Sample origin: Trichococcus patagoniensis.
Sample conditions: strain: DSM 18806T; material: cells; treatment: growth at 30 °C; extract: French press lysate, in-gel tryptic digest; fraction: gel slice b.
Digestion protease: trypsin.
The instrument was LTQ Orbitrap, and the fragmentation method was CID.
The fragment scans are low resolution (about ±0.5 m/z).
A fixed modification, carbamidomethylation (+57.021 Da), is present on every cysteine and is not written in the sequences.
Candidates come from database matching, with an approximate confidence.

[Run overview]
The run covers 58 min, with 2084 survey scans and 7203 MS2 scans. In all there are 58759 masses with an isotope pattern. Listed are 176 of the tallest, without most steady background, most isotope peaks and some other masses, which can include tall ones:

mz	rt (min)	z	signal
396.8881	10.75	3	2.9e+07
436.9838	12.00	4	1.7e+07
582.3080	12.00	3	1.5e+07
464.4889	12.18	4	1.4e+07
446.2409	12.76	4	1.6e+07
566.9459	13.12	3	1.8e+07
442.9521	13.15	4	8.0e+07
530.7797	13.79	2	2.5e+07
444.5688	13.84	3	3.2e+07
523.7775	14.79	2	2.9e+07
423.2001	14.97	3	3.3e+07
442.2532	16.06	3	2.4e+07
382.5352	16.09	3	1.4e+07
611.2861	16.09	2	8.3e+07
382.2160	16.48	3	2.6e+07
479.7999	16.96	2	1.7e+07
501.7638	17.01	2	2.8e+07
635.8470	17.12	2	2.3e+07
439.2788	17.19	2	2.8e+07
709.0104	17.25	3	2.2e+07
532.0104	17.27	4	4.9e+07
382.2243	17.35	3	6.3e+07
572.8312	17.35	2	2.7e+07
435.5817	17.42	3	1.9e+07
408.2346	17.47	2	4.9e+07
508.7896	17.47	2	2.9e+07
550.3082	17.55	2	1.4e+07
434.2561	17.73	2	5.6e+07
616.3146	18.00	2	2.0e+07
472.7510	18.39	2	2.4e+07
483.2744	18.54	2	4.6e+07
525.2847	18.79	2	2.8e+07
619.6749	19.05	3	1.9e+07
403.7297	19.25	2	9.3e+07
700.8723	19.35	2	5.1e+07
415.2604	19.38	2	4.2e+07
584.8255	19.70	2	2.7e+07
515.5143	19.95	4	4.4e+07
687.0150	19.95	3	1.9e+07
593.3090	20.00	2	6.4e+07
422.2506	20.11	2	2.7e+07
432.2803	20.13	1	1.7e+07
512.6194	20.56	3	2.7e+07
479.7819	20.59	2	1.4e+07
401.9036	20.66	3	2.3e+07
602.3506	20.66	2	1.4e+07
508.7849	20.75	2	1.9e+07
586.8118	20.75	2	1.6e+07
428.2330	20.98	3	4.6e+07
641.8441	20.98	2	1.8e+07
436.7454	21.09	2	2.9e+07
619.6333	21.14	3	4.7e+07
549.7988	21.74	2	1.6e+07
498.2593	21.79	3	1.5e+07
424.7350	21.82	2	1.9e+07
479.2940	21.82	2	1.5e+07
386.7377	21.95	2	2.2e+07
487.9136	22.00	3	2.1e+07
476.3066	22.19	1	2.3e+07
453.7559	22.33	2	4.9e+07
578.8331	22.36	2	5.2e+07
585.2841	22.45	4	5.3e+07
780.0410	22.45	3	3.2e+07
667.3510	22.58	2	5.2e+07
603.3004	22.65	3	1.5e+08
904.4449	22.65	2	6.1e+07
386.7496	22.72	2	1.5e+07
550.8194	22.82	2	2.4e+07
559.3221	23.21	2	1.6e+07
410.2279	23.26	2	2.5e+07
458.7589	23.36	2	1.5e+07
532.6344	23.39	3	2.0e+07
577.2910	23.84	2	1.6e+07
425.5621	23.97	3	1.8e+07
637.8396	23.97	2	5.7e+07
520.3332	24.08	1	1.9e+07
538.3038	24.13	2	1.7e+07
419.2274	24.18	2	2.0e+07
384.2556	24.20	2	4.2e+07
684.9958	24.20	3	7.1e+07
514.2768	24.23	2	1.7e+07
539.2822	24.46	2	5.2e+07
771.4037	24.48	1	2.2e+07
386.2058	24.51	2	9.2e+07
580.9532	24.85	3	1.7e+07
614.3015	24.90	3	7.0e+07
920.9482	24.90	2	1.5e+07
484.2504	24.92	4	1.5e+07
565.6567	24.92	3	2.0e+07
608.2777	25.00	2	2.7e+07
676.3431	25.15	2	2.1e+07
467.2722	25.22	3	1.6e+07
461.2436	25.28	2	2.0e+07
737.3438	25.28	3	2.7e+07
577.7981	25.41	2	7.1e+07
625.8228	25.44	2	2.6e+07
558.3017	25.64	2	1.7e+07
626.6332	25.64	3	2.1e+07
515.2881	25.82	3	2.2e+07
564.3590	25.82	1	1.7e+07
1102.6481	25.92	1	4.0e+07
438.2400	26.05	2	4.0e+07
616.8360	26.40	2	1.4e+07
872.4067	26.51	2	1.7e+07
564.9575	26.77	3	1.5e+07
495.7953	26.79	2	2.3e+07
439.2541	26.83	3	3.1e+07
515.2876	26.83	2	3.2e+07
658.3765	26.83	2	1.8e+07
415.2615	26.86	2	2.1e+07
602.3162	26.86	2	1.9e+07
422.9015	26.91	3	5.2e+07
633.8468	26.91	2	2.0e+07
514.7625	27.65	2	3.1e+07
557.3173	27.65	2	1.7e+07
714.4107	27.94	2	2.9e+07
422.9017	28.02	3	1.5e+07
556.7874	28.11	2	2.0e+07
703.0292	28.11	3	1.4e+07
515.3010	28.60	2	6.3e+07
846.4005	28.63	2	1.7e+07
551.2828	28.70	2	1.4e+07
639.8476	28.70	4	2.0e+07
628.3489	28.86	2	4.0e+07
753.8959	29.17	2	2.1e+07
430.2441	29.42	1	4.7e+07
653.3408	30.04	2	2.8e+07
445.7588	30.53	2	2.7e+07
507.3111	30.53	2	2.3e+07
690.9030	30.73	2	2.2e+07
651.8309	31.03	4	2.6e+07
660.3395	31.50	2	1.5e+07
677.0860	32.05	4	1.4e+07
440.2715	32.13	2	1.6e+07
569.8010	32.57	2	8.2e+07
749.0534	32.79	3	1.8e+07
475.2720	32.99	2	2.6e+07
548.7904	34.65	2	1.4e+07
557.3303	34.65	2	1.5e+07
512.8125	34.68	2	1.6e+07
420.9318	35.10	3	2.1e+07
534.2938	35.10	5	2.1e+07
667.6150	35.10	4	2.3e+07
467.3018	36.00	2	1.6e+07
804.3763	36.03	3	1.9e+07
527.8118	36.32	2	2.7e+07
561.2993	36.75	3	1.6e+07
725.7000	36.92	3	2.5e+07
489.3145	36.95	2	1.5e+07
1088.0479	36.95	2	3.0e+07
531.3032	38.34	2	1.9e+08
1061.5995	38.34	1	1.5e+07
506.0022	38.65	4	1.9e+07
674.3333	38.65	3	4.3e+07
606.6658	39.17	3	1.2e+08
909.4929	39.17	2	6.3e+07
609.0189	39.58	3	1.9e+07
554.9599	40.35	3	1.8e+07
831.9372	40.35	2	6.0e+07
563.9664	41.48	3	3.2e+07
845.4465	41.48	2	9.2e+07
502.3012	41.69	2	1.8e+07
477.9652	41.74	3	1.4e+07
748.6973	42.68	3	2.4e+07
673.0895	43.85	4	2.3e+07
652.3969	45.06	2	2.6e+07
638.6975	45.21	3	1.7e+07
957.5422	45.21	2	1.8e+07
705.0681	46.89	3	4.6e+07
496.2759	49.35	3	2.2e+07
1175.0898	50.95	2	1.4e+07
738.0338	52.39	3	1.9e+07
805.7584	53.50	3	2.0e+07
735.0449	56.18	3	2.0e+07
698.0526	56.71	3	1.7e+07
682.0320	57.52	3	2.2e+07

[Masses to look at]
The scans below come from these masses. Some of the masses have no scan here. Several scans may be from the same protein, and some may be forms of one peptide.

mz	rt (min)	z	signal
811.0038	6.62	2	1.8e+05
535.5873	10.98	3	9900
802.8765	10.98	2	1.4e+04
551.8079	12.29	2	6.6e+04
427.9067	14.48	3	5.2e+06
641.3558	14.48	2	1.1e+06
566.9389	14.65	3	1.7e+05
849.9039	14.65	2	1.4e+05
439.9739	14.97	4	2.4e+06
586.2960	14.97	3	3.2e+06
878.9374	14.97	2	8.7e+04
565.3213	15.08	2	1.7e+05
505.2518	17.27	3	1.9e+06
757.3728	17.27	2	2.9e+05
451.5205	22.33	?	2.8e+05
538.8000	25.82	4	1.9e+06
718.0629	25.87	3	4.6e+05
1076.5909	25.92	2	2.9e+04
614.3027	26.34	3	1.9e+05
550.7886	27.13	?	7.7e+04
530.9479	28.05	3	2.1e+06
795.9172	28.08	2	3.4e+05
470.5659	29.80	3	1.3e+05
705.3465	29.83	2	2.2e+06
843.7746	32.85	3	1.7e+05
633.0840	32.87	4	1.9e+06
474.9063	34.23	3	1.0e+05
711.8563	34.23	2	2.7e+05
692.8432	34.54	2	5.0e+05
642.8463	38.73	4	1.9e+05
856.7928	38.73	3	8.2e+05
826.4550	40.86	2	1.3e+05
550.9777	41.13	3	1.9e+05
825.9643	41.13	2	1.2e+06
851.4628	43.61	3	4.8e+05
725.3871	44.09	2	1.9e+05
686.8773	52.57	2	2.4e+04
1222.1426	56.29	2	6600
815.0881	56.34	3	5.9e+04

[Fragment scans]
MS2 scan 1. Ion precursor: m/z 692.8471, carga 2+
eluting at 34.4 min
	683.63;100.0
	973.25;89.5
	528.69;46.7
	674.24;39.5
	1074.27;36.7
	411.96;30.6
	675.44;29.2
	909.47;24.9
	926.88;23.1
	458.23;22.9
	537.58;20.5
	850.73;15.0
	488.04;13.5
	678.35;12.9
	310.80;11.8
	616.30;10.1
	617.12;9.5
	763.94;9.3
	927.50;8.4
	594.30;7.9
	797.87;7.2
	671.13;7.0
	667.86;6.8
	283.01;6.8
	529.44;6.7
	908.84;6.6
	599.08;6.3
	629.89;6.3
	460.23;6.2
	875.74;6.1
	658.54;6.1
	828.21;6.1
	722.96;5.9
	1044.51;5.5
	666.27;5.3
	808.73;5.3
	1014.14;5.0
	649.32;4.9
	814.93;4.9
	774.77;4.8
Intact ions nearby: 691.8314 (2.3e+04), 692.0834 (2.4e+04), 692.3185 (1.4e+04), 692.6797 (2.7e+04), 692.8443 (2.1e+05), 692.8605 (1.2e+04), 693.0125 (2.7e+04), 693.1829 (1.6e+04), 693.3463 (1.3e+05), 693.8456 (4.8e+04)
Leading candidate: FYTPDGFVPVDK
Confidence: 90%
Next best: none
Protein: Lipoteichoic acid synthase (C8U37_106117, A0A2T5IME1)
Ions assigned: 283.01: a2; 310.80: b2; 411.96: b3; 458.23: y4; 528.69: y10-H2O(2+); 537.58: y10(2+); 683.63: p-H2O(2+); 828.21: b7; 973.25: y9; 1074.27: y10

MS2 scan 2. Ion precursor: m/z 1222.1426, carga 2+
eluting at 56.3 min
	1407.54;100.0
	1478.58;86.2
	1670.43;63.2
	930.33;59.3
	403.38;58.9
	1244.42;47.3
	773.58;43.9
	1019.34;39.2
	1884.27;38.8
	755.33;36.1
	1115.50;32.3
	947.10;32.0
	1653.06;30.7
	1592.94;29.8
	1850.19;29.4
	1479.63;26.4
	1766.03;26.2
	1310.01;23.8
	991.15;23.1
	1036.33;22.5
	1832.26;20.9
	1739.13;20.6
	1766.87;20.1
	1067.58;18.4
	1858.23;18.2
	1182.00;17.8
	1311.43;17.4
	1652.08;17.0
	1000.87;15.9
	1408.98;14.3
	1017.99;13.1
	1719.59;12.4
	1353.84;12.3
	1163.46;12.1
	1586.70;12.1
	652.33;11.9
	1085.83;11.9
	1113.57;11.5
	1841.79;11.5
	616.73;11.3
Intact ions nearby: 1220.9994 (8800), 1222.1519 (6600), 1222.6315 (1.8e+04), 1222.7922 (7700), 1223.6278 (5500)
Leading candidate: SIVYNQFIAYENDILTGVVER
Confidence: 90%
Next best: none
Protein: Transcription termination/antitermination protein NusA (nusA, A0A2T5IK92)
Ions assigned: 403.38: y3; 755.33: y7-H2O; 773.58: y7; 991.15: y17(2+); 1019.34: b9-NH3; 1036.33: b9; 1115.50: y10; 1244.42: y11; 1311.43: b11-NH3; 1407.54: y12; 1478.58: y13; 1479.63: y13 M+1; 1670.43: b14

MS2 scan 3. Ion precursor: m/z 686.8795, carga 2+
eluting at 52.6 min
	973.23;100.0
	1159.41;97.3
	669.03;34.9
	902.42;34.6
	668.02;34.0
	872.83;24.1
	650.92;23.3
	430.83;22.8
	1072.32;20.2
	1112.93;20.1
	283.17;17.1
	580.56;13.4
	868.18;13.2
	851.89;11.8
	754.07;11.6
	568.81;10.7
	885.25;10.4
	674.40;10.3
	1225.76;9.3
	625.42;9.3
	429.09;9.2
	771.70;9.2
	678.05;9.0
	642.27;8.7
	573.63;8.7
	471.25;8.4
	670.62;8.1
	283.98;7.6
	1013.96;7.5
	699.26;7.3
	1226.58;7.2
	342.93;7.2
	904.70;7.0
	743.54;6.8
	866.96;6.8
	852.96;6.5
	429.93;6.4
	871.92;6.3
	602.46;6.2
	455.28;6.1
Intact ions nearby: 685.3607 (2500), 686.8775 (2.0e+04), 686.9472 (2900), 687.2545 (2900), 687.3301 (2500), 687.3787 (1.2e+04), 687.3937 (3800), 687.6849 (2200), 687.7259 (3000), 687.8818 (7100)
Leading candidate: NVSVADIWEVLK
Confidence: 99%
Next best: none
Protein: Aspartate-semialdehyde dehydrogenase (asd, A0A2T5IRF1)
Ions assigned: 471.25: b5; 580.56: y10(2+); 674.40: y5; 699.26: b7; 868.18: b8-NH3; 885.25: b8; 902.42: y7; 973.23: y8; 1072.32: y9; 1159.41: y10

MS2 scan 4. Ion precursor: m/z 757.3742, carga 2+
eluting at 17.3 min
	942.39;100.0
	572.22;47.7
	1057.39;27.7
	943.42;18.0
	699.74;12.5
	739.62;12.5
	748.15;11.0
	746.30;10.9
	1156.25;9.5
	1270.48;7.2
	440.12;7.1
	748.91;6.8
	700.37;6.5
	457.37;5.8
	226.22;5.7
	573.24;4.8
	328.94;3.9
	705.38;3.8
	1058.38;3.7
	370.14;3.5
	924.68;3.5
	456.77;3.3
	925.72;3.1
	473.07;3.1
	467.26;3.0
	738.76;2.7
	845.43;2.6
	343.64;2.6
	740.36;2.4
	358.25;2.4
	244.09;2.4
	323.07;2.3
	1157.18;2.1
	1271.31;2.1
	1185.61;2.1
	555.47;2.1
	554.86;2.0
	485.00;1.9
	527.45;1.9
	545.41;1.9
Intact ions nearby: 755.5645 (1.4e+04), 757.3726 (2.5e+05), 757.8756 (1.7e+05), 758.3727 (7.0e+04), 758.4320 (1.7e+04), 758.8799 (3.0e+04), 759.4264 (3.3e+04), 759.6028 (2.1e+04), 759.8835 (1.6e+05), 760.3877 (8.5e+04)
Leading candidate: DKNVDPVGTCVGPR
Confidence: 99%
Next best: none
Protein: Transcription termination/antitermination protein NusA (nusA, A0A2T5IK92)
Ions assigned: 244.09: b2; 328.94: y3; 358.25: b3; 440.12: b4-NH3; 457.37: b4; 572.22: b5; 573.24: b5 M+1; 699.74: y13(2+); 740.36: a7; 746.30: y7; 748.15: p-H2O(2+); 845.43: y8; 942.39: y9; 943.42: y9 M+1; 1057.39: y10; 1156.25: y11; 1157.18: y11 M+1; 1185.61: b11; 1270.48: y12; 1271.31: y12 M+1

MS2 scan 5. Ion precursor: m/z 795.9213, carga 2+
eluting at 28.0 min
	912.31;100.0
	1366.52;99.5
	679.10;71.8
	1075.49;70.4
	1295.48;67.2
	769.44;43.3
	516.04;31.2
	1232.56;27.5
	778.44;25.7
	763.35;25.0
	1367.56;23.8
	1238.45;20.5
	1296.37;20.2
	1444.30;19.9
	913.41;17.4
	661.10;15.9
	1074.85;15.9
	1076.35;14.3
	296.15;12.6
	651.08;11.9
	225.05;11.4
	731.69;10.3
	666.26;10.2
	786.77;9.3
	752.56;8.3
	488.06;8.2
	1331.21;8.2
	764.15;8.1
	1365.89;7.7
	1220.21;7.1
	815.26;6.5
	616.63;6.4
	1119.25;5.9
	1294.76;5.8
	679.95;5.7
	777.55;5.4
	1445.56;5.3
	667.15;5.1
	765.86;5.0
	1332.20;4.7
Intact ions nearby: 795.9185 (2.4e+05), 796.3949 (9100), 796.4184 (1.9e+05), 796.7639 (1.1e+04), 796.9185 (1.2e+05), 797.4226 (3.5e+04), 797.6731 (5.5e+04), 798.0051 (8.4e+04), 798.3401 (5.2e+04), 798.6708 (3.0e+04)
Leading candidate: SHAGYYPNASAIVLK
Confidence: 99%
Next best: none
Protein: NADPH-dependent 2,4-dienoyl-CoA reductase/sulfur reductase-like enzyme (C8U37_10398, A0A2T5IPG5)
Ions assigned: 225.05: b2; 296.15: b3; 488.06: a5; 516.04: b5; 616.63: b12(2+); 651.08: a6; 661.10: b6-H2O; 666.26: b13(2+); 679.10: b6; 679.95: b6 M+1; 752.56: y14(2+); 786.77: p-H2O(2+); 815.26: y8; 912.31: y9; 913.41: y9 M+1; 1075.49: y10; 1076.35: y10 M+1; 1119.25: b11; 1232.56: b12; 1238.45: y11; 1295.48: y12; 1296.37: y12 M+1; 1366.52: y13; 1367.56: y13 M+1

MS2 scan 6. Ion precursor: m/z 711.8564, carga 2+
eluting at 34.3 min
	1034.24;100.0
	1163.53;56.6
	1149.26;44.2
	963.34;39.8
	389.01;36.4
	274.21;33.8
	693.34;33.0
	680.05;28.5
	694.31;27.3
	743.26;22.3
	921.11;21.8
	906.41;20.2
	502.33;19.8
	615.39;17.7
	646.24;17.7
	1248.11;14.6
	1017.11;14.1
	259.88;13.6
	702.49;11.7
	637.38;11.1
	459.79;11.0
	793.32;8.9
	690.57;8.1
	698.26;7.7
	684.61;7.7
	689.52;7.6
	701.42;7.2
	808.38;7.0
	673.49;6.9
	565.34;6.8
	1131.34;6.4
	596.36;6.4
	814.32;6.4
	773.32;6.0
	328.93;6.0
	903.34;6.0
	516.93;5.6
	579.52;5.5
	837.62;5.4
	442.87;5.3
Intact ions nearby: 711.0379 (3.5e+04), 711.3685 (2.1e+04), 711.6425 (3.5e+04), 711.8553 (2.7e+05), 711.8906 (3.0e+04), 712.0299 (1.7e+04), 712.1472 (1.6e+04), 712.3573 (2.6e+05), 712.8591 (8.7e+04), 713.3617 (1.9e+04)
Leading candidate: MQEAGYQLLDVR
Confidence: 99%
Next best: none
Protein: NADPH-dependent 2,4-dienoyl-CoA reductase/sulfur reductase-like enzyme (C8U37_10398, A0A2T5IPG5)
Ions assigned: 259.88: b2; 274.21: y2; 389.01: y3 or b3; 442.87: b4-NH3; 459.79: b4; 502.33: y4; 516.93: b5; 615.39: y5; 637.38: y11-H2O(2+); 646.24: y11(2+); 680.05: b6; 702.49: p-H2O(2+); 743.26: y6; 808.38: b7; 903.34: b8-H2O; 906.41: y7; 921.11: b8; 963.34: y8; 1017.11: b9-NH3 or y9-NH3; 1034.24: y9 or b9; 1131.34: b10-H2O; 1149.26: b10; 1163.53: y10

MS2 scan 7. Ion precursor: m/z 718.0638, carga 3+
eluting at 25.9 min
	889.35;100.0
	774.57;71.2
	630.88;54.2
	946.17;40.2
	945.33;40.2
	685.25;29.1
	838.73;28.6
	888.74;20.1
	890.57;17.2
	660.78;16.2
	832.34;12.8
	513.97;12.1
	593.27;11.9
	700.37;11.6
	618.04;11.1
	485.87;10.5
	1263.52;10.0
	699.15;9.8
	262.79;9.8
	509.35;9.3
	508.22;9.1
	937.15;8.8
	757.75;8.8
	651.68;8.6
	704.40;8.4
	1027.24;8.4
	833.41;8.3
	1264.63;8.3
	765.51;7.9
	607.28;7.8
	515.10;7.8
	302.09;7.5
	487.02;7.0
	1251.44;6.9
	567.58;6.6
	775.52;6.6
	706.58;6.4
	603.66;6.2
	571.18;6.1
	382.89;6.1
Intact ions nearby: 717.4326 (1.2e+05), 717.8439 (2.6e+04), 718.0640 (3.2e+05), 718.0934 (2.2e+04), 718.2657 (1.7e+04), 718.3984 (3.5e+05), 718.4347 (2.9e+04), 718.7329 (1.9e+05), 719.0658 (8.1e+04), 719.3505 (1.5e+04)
Leading candidate: VYITKVENTSKGPQVFVSR
Confidence: 99%
Next best: none
Protein: Transcription termination/antitermination protein NusA (nusA, A0A2T5IK92)
Ions assigned: 262.79: b2; 508.22: y4; 509.35: y9(2+); 593.27: y16(3+); 603.66: y11(2+); 607.28: y5; 630.88: y17(3+) or b17(3+); 660.78: b12(2+) or y12(2+); 685.25: y18(3+); 700.37: b13-H2O(2+); 704.40: b6; 765.51: y14-H2O(2+); 774.57: y14(2+); 832.34: y7; 838.73: y15(2+); 888.74: y16(2+); 889.35: y8; 945.33: y17(2+); 946.17: b17(2+); 1027.24: y18(2+); 1263.52: b11; 1264.63: b11 M+1

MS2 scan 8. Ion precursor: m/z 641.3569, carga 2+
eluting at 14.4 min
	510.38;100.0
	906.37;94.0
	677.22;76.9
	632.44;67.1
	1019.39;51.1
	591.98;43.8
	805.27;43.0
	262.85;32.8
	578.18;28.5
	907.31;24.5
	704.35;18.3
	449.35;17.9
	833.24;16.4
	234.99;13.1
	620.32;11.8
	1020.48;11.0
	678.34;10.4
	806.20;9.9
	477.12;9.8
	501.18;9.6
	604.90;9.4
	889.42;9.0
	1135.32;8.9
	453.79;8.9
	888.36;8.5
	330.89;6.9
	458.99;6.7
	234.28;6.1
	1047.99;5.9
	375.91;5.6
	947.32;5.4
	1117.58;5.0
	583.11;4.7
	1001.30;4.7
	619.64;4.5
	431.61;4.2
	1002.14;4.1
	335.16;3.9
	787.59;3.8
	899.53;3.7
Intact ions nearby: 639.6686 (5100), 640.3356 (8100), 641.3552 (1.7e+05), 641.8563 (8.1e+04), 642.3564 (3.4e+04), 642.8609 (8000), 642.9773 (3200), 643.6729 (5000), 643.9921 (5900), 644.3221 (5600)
Compared with scan 7, this peptide measures about 870.47 Da lighter. Shared peaks include that scan's b2 and b6. Shifted by that mass, divided by the ion's charge: scan 7's y16(2+) to 453.79 (y8(2+) here), y17(2+) to 510.38 (y9(2+) here), y18(2+) to 591.98 (y10(2+) here).
Leading candidate: VYITKVENTSK
Confidence: 99%
Next best: none
Protein: Transcription termination/antitermination protein NusA (nusA, A0A2T5IK92)
Ions assigned: 234.99: a2; 262.85: b2; 335.16: y3; 375.91: b3; 449.35: y4 or a4; 453.79: y8(2+); 458.99: b4-H2O; 477.12: b4; 501.18: y9-H2O(2+); 510.38: y9(2+); 578.18: y5; 591.98: y10(2+); 632.44: p-H2O(2+); 677.22: y6; 678.34: y6 M+1; 704.35: b6; 805.27: y7; 806.20: y7 M+1; 833.24: b7; 888.36: y8-H2O; 889.42: y8-NH3; 906.37: y8; 907.31: y8 M+1; 947.32: b8; 1001.30: y9-H2O; 1019.39: y9; 1020.48: y9 M+1; 1117.58: b10-H2O; 1135.32: b10

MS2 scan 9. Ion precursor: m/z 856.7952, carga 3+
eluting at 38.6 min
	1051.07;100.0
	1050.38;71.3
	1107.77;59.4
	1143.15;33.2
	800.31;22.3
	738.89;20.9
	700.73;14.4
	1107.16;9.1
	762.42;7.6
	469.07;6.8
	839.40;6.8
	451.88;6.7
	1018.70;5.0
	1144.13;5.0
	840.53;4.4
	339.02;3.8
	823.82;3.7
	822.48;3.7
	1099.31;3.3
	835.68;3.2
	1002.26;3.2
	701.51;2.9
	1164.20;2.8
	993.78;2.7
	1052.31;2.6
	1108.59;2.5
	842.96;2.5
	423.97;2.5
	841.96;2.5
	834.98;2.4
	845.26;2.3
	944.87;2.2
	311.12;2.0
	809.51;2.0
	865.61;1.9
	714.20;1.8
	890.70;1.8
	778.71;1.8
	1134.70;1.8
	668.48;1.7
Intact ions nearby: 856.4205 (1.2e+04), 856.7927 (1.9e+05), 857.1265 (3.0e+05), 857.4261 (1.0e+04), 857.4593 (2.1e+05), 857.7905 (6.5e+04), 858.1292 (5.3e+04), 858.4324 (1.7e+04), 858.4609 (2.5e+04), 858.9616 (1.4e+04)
Leading candidate: GLIANPNCSTIQM[Oxidation]VVALQPIREK
Confidence: 90%
Next best: none
Protein: Aspartate-semialdehyde dehydrogenase (asd, A0A2T5IRF1)
Ions assigned: 700.73: y18(3+); 738.89: y19(3+); 800.31: y21(3+); 822.48: b8-H2O; 944.87: y16(2+); 1002.26: y17(2+); 1050.38: y18(2+); 1107.77: y19(2+); 1143.15: y20(2+)

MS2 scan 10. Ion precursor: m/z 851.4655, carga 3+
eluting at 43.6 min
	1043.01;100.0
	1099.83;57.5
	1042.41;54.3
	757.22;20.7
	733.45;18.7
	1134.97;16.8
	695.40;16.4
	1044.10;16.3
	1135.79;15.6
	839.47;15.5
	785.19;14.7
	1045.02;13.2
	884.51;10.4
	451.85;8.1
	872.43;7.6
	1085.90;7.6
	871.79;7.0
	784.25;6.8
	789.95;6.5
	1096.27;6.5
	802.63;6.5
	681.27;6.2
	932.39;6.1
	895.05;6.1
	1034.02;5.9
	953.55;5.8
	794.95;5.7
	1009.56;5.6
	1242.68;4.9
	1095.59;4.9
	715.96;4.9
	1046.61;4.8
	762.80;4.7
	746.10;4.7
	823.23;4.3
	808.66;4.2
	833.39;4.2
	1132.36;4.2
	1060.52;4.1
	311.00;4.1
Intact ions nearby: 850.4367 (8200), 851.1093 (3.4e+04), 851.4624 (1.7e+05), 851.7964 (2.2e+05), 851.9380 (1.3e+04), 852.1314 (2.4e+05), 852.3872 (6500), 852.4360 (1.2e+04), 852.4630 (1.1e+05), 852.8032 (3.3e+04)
Against scan 9, this peptide measures about 15.99 Da lighter. Shifted by that mass, divided by the ion's charge: that scan's y18(3+) to 695.40, y19(2+) to 1099.83, y19(3+) to 733.45, y20(2+) to 1134.97, y21(3+) to 794.95.
Leading candidate: GLIANPNCSTIQMVVALQPIREK
Confidence: 60%
Next best: none of these (40%)
Protein: Aspartate-semialdehyde dehydrogenase (asd, A0A2T5IRF1), if the peptide is right
Ions assigned: 695.40: y18(3+); 733.45: y19(3+); 757.22: y20(3+); 762.80: y13(2+); 794.95: y21(3+); 1043.01: y18(2+); 1099.83: y19(2+); 1134.97: y20(2+)

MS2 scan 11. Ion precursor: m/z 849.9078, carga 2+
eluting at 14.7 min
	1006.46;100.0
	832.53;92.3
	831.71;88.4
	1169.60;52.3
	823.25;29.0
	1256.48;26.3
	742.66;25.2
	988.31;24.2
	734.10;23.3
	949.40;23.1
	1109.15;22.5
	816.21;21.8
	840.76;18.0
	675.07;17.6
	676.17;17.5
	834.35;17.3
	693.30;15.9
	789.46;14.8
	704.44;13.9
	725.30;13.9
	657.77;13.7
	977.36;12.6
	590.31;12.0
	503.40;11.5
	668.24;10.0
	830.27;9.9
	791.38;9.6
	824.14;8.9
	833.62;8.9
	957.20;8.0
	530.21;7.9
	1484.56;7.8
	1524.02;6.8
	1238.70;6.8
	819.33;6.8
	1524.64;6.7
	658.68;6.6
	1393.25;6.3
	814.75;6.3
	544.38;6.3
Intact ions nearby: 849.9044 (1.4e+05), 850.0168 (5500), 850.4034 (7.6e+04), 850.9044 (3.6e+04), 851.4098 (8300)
Leading candidate: ITNNSYGTGSNSSQLR
Confidence: 99%
Next best: none
Protein: Subtilisin family serine protease (C8U37_10863, A0A2T5IKZ1)
Ions assigned: 503.40: y4; 530.21: b5; 590.31: y5; 693.30: b6; 704.44: y6; 791.38: y7; 834.35: b8-NH3; 840.76: p-H2O(2+); 949.40: y9; 977.36: b10-H2O; 1006.46: y10; 1169.60: y11; 1238.70: y12-H2O; 1256.48: y12; 1484.56: y14; 1524.64: b15

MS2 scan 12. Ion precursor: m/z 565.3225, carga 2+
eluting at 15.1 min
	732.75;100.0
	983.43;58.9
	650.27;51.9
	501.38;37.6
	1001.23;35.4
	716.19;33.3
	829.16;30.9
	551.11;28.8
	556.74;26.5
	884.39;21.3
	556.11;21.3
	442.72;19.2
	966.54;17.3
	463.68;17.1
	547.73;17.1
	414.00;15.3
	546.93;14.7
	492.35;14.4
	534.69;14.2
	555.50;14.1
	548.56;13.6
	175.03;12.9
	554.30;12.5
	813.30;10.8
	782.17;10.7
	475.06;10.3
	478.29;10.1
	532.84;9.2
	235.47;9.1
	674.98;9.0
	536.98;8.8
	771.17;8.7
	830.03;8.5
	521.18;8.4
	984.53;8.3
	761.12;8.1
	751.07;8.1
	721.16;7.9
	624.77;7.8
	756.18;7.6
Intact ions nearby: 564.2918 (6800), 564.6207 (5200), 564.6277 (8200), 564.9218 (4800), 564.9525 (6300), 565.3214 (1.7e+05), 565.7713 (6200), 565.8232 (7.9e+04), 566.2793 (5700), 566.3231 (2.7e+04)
Leading candidate: KGDIHVYAVK
Confidence: 99%
Next best: none
Protein: Transcription termination/antitermination protein NusA (nusA, A0A2T5IK92)
Ions assigned: 414.00: b4; 442.72: b8(2+); 492.35: b9(2+) or y9-H2O(2+); 501.38: y9(2+); 551.11: b5; 556.11: p-H2O(2+); 650.27: b6; 716.19: y6; 813.30: b7; 829.16: y7; 830.03: y7 M+1; 884.39: b8; 983.43: b9; 984.53: b9 M+1; 1001.23: y9

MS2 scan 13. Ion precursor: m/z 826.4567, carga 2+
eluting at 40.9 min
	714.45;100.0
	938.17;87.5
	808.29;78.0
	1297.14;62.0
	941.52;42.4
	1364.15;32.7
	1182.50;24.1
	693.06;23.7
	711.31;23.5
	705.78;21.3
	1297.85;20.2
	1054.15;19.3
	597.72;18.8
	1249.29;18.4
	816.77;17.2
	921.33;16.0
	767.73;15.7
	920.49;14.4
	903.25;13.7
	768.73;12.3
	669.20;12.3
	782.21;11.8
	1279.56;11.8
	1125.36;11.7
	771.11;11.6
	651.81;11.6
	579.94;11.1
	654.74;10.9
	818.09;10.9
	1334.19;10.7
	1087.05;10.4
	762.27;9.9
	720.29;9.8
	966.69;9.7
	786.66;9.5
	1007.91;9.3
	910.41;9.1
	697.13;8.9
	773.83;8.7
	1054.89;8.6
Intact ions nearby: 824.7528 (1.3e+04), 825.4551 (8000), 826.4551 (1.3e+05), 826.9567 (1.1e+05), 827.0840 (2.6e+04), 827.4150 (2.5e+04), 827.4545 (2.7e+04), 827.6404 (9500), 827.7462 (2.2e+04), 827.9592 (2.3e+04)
Leading candidate: LGALN[Deamidated]GAINIPVDDLR
Confidence: 95%
Next best: none
Protein: NADPH-dependent 2,4-dienoyl-CoA reductase/sulfur reductase-like enzyme (C8U37_10398, A0A2T5IPG5)
Ions assigned: 705.78: y13(2+); 711.31: b8; 714.45: y6; 808.29: b9-NH3; 920.49: b10-H2O; 921.33: b10-NH3; 938.17: b10; 941.52: y8; 1125.36: y10; 1182.50: y11; 1279.56: y12-H2O

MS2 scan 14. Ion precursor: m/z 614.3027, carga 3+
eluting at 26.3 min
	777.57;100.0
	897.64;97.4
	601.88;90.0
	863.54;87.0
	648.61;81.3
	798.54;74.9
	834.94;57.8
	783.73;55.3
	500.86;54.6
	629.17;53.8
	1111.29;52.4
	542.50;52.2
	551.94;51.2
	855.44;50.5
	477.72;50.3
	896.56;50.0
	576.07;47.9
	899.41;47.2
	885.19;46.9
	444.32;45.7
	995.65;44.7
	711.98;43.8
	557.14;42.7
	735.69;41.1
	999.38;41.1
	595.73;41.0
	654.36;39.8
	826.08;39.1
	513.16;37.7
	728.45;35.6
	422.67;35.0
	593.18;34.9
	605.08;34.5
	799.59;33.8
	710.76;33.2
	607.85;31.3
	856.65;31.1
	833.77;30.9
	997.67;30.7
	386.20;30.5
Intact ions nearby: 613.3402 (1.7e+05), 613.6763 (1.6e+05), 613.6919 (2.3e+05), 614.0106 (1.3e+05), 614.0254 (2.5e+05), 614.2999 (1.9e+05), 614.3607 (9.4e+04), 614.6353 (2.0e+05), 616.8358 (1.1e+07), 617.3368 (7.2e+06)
Leading candidate: ELGGLCVIGTERHES[Formyl]R
Confidence: 20%
Next best: ELGGLCVIGT[Formyl]ERHESR (10%); none of these (70%)
Protein: Protein translocase subunit SecA (secA, A0A2T5IMH3), if the peptide is right
Ions assigned (top candidate): 557.14: y9(2+); 711.98: b13(2+); 833.77: b15(2+); 899.41: b9; 999.38: y8

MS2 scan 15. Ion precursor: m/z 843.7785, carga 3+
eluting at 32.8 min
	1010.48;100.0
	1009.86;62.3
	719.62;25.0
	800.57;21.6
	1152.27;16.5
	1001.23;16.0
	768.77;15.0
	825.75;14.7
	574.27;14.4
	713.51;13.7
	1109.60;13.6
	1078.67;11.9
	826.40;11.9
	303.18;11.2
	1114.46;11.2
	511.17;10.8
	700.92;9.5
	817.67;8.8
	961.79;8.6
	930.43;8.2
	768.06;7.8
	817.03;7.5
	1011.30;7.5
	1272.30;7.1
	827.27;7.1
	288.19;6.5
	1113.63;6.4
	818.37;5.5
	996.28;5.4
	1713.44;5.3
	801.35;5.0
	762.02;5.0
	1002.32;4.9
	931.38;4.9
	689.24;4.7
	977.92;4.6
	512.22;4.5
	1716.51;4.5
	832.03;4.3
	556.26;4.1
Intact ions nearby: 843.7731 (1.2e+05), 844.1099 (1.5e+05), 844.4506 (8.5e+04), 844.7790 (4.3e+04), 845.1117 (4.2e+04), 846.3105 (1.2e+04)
Leading candidate: LIFHPTTGEIYGAQAIGADGVDKR
Confidence: 99%
Next best: none
Protein: NADPH-dependent 2,4-dienoyl-CoA reductase/sulfur reductase-like enzyme (C8U37_10398, A0A2T5IPG5)
Ions assigned: 303.18: y2; 511.17: b4; 512.22: b4 M+1; 556.26: y5-H2O; 574.27: y5; 689.24: y6; 700.92: b13(2+); 713.51: y21-H2O(3+); 719.62: y21(3+); 768.77: y22(3+); 800.57: b15(2+); 832.03: y16(2+); 930.43: y9; 931.38: y9 M+1; 961.79: y19(2+); 996.28: b9; 1001.23: y10 or y20-H2O(2+); 1010.48: y20(2+); 1078.67: y21(2+); 1109.60: b10; 1114.46: b22(2+); 1152.27: y22(2+)

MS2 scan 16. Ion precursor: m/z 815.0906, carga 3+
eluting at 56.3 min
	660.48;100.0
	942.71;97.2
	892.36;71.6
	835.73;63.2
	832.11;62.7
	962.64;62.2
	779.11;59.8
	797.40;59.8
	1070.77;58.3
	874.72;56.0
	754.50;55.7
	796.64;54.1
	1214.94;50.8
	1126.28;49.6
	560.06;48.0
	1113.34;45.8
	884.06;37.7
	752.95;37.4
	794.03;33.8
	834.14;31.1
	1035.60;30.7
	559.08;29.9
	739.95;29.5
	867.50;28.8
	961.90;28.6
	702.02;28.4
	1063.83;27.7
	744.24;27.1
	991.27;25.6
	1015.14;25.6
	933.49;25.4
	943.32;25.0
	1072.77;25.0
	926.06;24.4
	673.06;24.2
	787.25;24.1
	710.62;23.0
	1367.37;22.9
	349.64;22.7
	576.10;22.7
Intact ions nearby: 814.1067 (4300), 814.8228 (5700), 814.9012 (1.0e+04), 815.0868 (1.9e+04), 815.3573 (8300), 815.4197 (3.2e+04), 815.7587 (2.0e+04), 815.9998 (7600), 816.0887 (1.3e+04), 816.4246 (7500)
Leading candidate: SIVYNQFIAYENDILTGVVER
Confidence: 90%
Next best: none
Protein: Transcription termination/antitermination protein NusA (nusA, A0A2T5IK92)
Ions assigned: 660.48: y6; 739.95: y13(2+); 796.64: y14(2+); 835.73: b14(2+); 892.36: b15(2+); 943.32: b16(2+); 962.64: b17-H2O(2+); 991.27: y17(2+); 1063.83: y18-H2O(2+) or y18-NH3(2+); 1070.77: b19(2+); 1072.77: y18(2+); 1126.28: b20-H2O(2+)

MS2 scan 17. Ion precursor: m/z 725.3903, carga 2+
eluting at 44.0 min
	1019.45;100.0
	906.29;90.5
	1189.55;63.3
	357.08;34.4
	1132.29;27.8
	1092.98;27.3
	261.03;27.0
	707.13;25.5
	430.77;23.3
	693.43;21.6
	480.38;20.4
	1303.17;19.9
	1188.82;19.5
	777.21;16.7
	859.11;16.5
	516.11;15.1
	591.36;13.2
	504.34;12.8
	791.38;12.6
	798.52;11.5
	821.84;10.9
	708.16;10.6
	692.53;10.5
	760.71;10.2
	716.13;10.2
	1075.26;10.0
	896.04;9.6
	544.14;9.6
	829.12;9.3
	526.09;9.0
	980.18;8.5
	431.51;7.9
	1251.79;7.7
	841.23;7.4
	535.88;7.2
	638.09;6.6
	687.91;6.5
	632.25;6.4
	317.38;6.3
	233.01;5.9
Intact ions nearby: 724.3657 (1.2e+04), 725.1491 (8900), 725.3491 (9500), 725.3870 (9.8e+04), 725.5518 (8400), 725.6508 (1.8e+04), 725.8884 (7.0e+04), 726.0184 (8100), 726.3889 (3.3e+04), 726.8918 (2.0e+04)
Leading candidate: M[Oxidation]LGLLEDASFPIK
Confidence: 99%
Next best: none
Protein: Aspartate-semialdehyde dehydrogenase (asd, A0A2T5IRF1)
Ions assigned: 233.01: a2; 261.03: b2; 357.08: y3; 504.34: y4; 516.11: a5; 526.09: b5-H2O; 544.14: b5; 591.36: y5; 716.13: p-H2O(2+); 777.21: y7; 841.23: b8-H2O; 859.11: b8; 906.29: y8; 1019.45: y9; 1075.26: b10-H2O; 1132.29: y10; 1189.55: y11

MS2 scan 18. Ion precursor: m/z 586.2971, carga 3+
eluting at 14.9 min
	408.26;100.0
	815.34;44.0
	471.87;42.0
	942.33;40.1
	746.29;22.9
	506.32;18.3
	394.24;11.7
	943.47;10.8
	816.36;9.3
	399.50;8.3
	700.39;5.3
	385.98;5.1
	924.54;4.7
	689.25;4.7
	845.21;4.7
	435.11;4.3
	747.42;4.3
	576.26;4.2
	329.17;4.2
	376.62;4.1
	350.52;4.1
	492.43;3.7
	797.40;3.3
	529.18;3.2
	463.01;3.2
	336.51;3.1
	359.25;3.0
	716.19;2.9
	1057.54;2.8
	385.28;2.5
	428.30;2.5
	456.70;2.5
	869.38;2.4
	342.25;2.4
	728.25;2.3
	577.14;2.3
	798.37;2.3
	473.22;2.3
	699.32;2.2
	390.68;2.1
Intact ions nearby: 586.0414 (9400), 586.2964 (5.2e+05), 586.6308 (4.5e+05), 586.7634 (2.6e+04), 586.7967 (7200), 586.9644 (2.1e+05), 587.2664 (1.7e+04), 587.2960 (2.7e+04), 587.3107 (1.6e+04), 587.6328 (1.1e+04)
Compared with scan 4, this peptide measures about 243.14 Da heavier. Recurring here: that scan's y3, y7, y9 and y10. Shifted by that mass: scan 4's b4 to 700.39 (b6 here), b5 to 815.34 (b7 here).
Leading candidate: SRDKNVDPVGTCVGPR
Confidence: 99%
Next best: none
Protein: Transcription termination/antitermination protein NusA (nusA, A0A2T5IK92)
Ions assigned: 329.17: y3; 359.25: b3; 408.26: b7(2+); 428.30: y4; 456.70: b8(2+); 471.87: y9(2+); 506.32: b9(2+); 529.18: y10(2+); 576.26: b11-H2O(2+); 689.25: y6; 700.39: b6; 728.25: y7-H2O; 746.29: y7; 747.42: y7 M+1; 797.40: b7-H2O; 815.34: b7; 816.36: b7 M+1; 942.33: y9; 943.47: y9 M+1; 1057.54: y10

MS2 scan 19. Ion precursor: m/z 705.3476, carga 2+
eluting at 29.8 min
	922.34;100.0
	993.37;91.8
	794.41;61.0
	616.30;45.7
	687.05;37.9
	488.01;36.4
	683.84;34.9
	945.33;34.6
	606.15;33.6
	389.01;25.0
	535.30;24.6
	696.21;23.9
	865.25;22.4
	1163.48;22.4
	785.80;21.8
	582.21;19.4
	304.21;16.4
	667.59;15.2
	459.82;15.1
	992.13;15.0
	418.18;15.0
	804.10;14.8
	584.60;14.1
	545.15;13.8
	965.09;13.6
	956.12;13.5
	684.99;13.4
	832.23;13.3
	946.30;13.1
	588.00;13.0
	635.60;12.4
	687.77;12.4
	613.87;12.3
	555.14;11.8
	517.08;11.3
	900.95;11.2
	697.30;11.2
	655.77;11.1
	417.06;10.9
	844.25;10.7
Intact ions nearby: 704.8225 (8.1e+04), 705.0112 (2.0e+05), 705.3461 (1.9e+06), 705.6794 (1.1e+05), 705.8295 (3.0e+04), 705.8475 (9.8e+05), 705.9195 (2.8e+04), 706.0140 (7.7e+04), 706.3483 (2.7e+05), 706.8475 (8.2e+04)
Leading candidate: VFGLAGASTGMNER
Confidence: 99%
Next best: none
Protein: NADPH-dependent 2,4-dienoyl-CoA reductase/sulfur reductase-like enzyme (C8U37_10398, A0A2T5IPG5)
Ions assigned: 304.21: y2 or b3; 417.06: b4; 418.18: y3; 488.01: b5; 545.15: b6; 582.21: y12(2+); 606.15: y5; 616.30: b7; 655.77: y13(2+); 696.21: p-H2O(2+); 794.41: y7; 865.25: y8; 922.34: y9; 993.37: y10; 1163.48: y12

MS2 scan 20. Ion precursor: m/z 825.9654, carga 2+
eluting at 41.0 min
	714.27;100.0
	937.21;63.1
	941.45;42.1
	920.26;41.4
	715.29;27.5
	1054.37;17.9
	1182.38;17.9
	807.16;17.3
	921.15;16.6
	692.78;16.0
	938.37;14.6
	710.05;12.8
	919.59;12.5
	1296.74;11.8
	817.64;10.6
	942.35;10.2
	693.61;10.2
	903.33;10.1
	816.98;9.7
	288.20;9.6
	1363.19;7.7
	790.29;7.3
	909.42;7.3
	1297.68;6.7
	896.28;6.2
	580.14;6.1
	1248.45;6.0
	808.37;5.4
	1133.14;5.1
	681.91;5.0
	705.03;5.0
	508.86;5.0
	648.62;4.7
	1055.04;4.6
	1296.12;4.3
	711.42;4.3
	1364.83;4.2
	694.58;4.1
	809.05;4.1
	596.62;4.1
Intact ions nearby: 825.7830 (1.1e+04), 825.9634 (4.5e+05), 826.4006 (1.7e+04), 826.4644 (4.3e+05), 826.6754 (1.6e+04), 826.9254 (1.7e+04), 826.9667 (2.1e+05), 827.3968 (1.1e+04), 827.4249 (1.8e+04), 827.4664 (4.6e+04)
Relative to scan 13, the neutral mass is about 0.98 Da lighter. Shared peaks include scan 13's y6, y8 and y11.
Leading candidate: LGALNGAINIPVDDLR
Confidence: 99%
Next best: none
Protein: NADPH-dependent 2,4-dienoyl-CoA reductase/sulfur reductase-like enzyme (C8U37_10398, A0A2T5IPG5)
Ions assigned: 288.20: y2; 580.14: b7-NH3; 648.62: y12(2+); 710.05: b8; 714.27: y6; 715.29: y6 M+1; 807.16: b9-NH3; 816.98: p-H2O(2+); 817.64: p-NH3(2+); 909.42: a10; 920.26: b10-NH3; 921.15: b10-NH3 M+1; 937.21: b10; 938.37: b10 M+1; 941.45: y8; 942.35: y8 M+1; 1054.37: y9; 1182.38: y11; 1248.45: b13; 1296.74: y12; 1297.68: y12 M+1

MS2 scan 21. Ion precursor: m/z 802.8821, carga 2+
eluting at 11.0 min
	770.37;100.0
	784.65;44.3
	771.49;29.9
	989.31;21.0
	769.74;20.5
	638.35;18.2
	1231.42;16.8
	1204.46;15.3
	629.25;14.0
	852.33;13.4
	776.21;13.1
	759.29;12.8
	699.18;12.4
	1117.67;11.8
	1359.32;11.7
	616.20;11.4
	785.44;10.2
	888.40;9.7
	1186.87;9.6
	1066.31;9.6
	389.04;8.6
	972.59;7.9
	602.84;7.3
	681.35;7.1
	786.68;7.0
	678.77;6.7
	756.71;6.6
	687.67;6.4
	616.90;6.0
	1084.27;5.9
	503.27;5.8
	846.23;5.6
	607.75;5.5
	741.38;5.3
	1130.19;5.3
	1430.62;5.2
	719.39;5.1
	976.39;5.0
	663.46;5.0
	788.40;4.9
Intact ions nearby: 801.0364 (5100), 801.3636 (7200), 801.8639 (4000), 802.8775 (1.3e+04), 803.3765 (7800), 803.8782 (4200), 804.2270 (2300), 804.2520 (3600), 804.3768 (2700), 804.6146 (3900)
Leading candidate: ETVASQTEQQEQAR
Confidence: 99%
Next best: none
Protein: Protein translocase subunit SecA (secA, A0A2T5IMH3)
Ions assigned: 503.27: y4; 602.84: y10(2+); 616.20: b6; 629.25: y11-H2O(2+); 638.35: y11(2+); 678.77: y12-H2O(2+); 687.67: y12(2+); 699.18: b7-H2O; 741.38: y6-H2O; 759.29: y6; 846.23: b8; 888.40: y7; 989.31: y8; 1084.27: b10-H2O; 1117.67: y9; 1204.46: y10; 1231.42: b11; 1359.32: b12; 1430.62: b13

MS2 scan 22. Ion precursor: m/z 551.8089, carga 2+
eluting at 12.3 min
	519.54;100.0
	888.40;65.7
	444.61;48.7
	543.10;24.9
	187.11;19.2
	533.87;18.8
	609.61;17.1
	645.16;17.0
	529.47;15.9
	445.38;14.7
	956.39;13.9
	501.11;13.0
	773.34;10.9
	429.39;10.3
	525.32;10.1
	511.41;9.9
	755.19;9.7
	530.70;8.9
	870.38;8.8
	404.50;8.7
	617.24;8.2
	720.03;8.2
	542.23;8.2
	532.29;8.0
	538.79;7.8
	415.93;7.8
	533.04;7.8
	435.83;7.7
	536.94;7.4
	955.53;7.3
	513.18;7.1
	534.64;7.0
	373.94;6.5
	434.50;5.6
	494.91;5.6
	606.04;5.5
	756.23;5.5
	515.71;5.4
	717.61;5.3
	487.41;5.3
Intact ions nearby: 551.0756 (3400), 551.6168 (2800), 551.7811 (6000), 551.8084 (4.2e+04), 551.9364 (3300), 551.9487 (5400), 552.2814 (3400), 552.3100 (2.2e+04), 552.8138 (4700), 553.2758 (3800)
Leading candidate: TIDQLQKEK
Confidence: 99%
Next best: none
Protein: Exopolysaccharide biosynthesis polyprenyl glycosylphosphotransferase (C8U37_10234, A0A2T5IQ32)
Ions assigned: 187.11: a2; 435.83: y7-H2O(2+); 444.61: y7(2+); 501.11: y8(2+); 532.29: y4; 773.34: y6; 870.38: y7-H2O; 888.40: y7; 956.39: b8

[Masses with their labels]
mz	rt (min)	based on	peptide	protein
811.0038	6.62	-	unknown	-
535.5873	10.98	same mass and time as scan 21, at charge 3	ETVASQTEQQEQAR	secA
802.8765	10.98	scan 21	ETVASQTEQQEQAR	secA
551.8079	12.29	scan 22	TIDQLQKEK	Exopolysaccharide biosynthesis polyprenyl glycosylphosphotransferase (A0A2T5IQ32)
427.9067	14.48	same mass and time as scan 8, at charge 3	VYITKVENTSK	nusA
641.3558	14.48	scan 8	VYITKVENTSK	nusA
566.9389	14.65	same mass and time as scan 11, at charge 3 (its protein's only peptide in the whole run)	ITNNSYGTGSNSSQLR	Subtilisin family serine protease (A0A2T5IKZ1) (rests on one peptide)
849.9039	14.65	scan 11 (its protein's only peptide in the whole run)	ITNNSYGTGSNSSQLR	Subtilisin family serine protease (A0A2T5IKZ1) (rests on one peptide)
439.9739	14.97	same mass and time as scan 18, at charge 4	SRDKNVDPVGTCVGPR	nusA
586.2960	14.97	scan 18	SRDKNVDPVGTCVGPR	nusA
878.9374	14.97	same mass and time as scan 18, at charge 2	SRDKNVDPVGTCVGPR	nusA
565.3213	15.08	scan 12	KGDIHVYAVK	nusA
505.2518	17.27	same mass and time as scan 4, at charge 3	DKNVDPVGTCVGPR	nusA
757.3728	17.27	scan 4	DKNVDPVGTCVGPR	nusA
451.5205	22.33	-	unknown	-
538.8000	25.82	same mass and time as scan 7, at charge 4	VYITKVENTSKGPQVFVSR	nusA
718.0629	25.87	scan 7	VYITKVENTSKGPQVFVSR	nusA
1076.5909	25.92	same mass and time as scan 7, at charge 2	VYITKVENTSKGPQVFVSR	nusA
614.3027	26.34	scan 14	ELGGLCVIGTERHES[Formyl]R (only a guess)	secA, if the peptide is right
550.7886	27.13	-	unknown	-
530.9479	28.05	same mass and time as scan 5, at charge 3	SHAGYYPNASAIVLK	NADPH-dependent 2,4-dienoyl-CoA reductase/sulfur reductase-like enzyme (A0A2T5IPG5)
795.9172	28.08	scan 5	SHAGYYPNASAIVLK	NADPH-dependent 2,4-dienoyl-CoA reductase/sulfur reductase-like enzyme (A0A2T5IPG5)
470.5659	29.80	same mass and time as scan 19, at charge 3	VFGLAGASTGMNER	NADPH-dependent 2,4-dienoyl-CoA reductase/sulfur reductase-like enzyme (A0A2T5IPG5)
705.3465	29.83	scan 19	VFGLAGASTGMNER	NADPH-dependent 2,4-dienoyl-CoA reductase/sulfur reductase-like enzyme (A0A2T5IPG5)
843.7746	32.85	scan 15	LIFHPTTGEIYGAQAIGADGVDKR	NADPH-dependent 2,4-dienoyl-CoA reductase/sulfur reductase-like enzyme (A0A2T5IPG5)
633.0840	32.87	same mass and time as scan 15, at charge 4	LIFHPTTGEIYGAQAIGADGVDKR	NADPH-dependent 2,4-dienoyl-CoA reductase/sulfur reductase-like enzyme (A0A2T5IPG5)
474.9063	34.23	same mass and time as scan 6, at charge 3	MQEAGYQLLDVR	NADPH-dependent 2,4-dienoyl-CoA reductase/sulfur reductase-like enzyme (A0A2T5IPG5)
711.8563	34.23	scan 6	MQEAGYQLLDVR	NADPH-dependent 2,4-dienoyl-CoA reductase/sulfur reductase-like enzyme (A0A2T5IPG5)
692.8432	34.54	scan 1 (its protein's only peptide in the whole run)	FYTPDGFVPVDK	Lipoteichoic acid synthase (A0A2T5IME1) (rests on one peptide)
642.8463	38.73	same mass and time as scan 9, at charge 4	GLIANPNCSTIQM[Oxidation]VVALQPIREK	asd
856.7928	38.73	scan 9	GLIANPNCSTIQM[Oxidation]VVALQPIREK	asd
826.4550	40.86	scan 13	LGALN[Deamidated]GAINIPVDDLR	NADPH-dependent 2,4-dienoyl-CoA reductase/sulfur reductase-like enzyme (A0A2T5IPG5)
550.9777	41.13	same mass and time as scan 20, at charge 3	LGALNGAINIPVDDLR	NADPH-dependent 2,4-dienoyl-CoA reductase/sulfur reductase-like enzyme (A0A2T5IPG5)
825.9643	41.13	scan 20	LGALNGAINIPVDDLR	NADPH-dependent 2,4-dienoyl-CoA reductase/sulfur reductase-like enzyme (A0A2T5IPG5)
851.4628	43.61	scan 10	GLIANPNCSTIQMVVALQPIREK (uncertain)	asd, if the peptide is right
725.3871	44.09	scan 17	M[Oxidation]LGLLEDASFPIK	asd
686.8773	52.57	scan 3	NVSVADIWEVLK	asd
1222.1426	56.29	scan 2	SIVYNQFIAYENDILTGVVER	nusA
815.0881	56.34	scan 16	SIVYNQFIAYENDILTGVVER	nusA

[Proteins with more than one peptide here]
- Scans 2, 4, 7, 8, 12, 16 and 18: 6 peptides of Transcription termination/antitermination protein NusA (nusA, A0A2T5IK92). These scans cover residues 53-62, 124-144, 180-198 and 239-254 of its 433 residues.
- Scans 3, 9 and 17: 3 peptides of Aspartate-semialdehyde dehydrogenase (asd, A0A2T5IRF1). These scans cover residues 20-32, 123-145 and 262-273 of its 346 residues. Scan 10 may belong here too.
- Scans 5, 6, 13, 15, 19 and 20: 5 peptides of NADPH-dependent 2,4-dienoyl-CoA reductase/sulfur reductase-like enzyme (C8U37_10398, A0A2T5IPG5). These scans cover residues 331-344, 362-400, 461-472 and 480-495 of its 551 residues.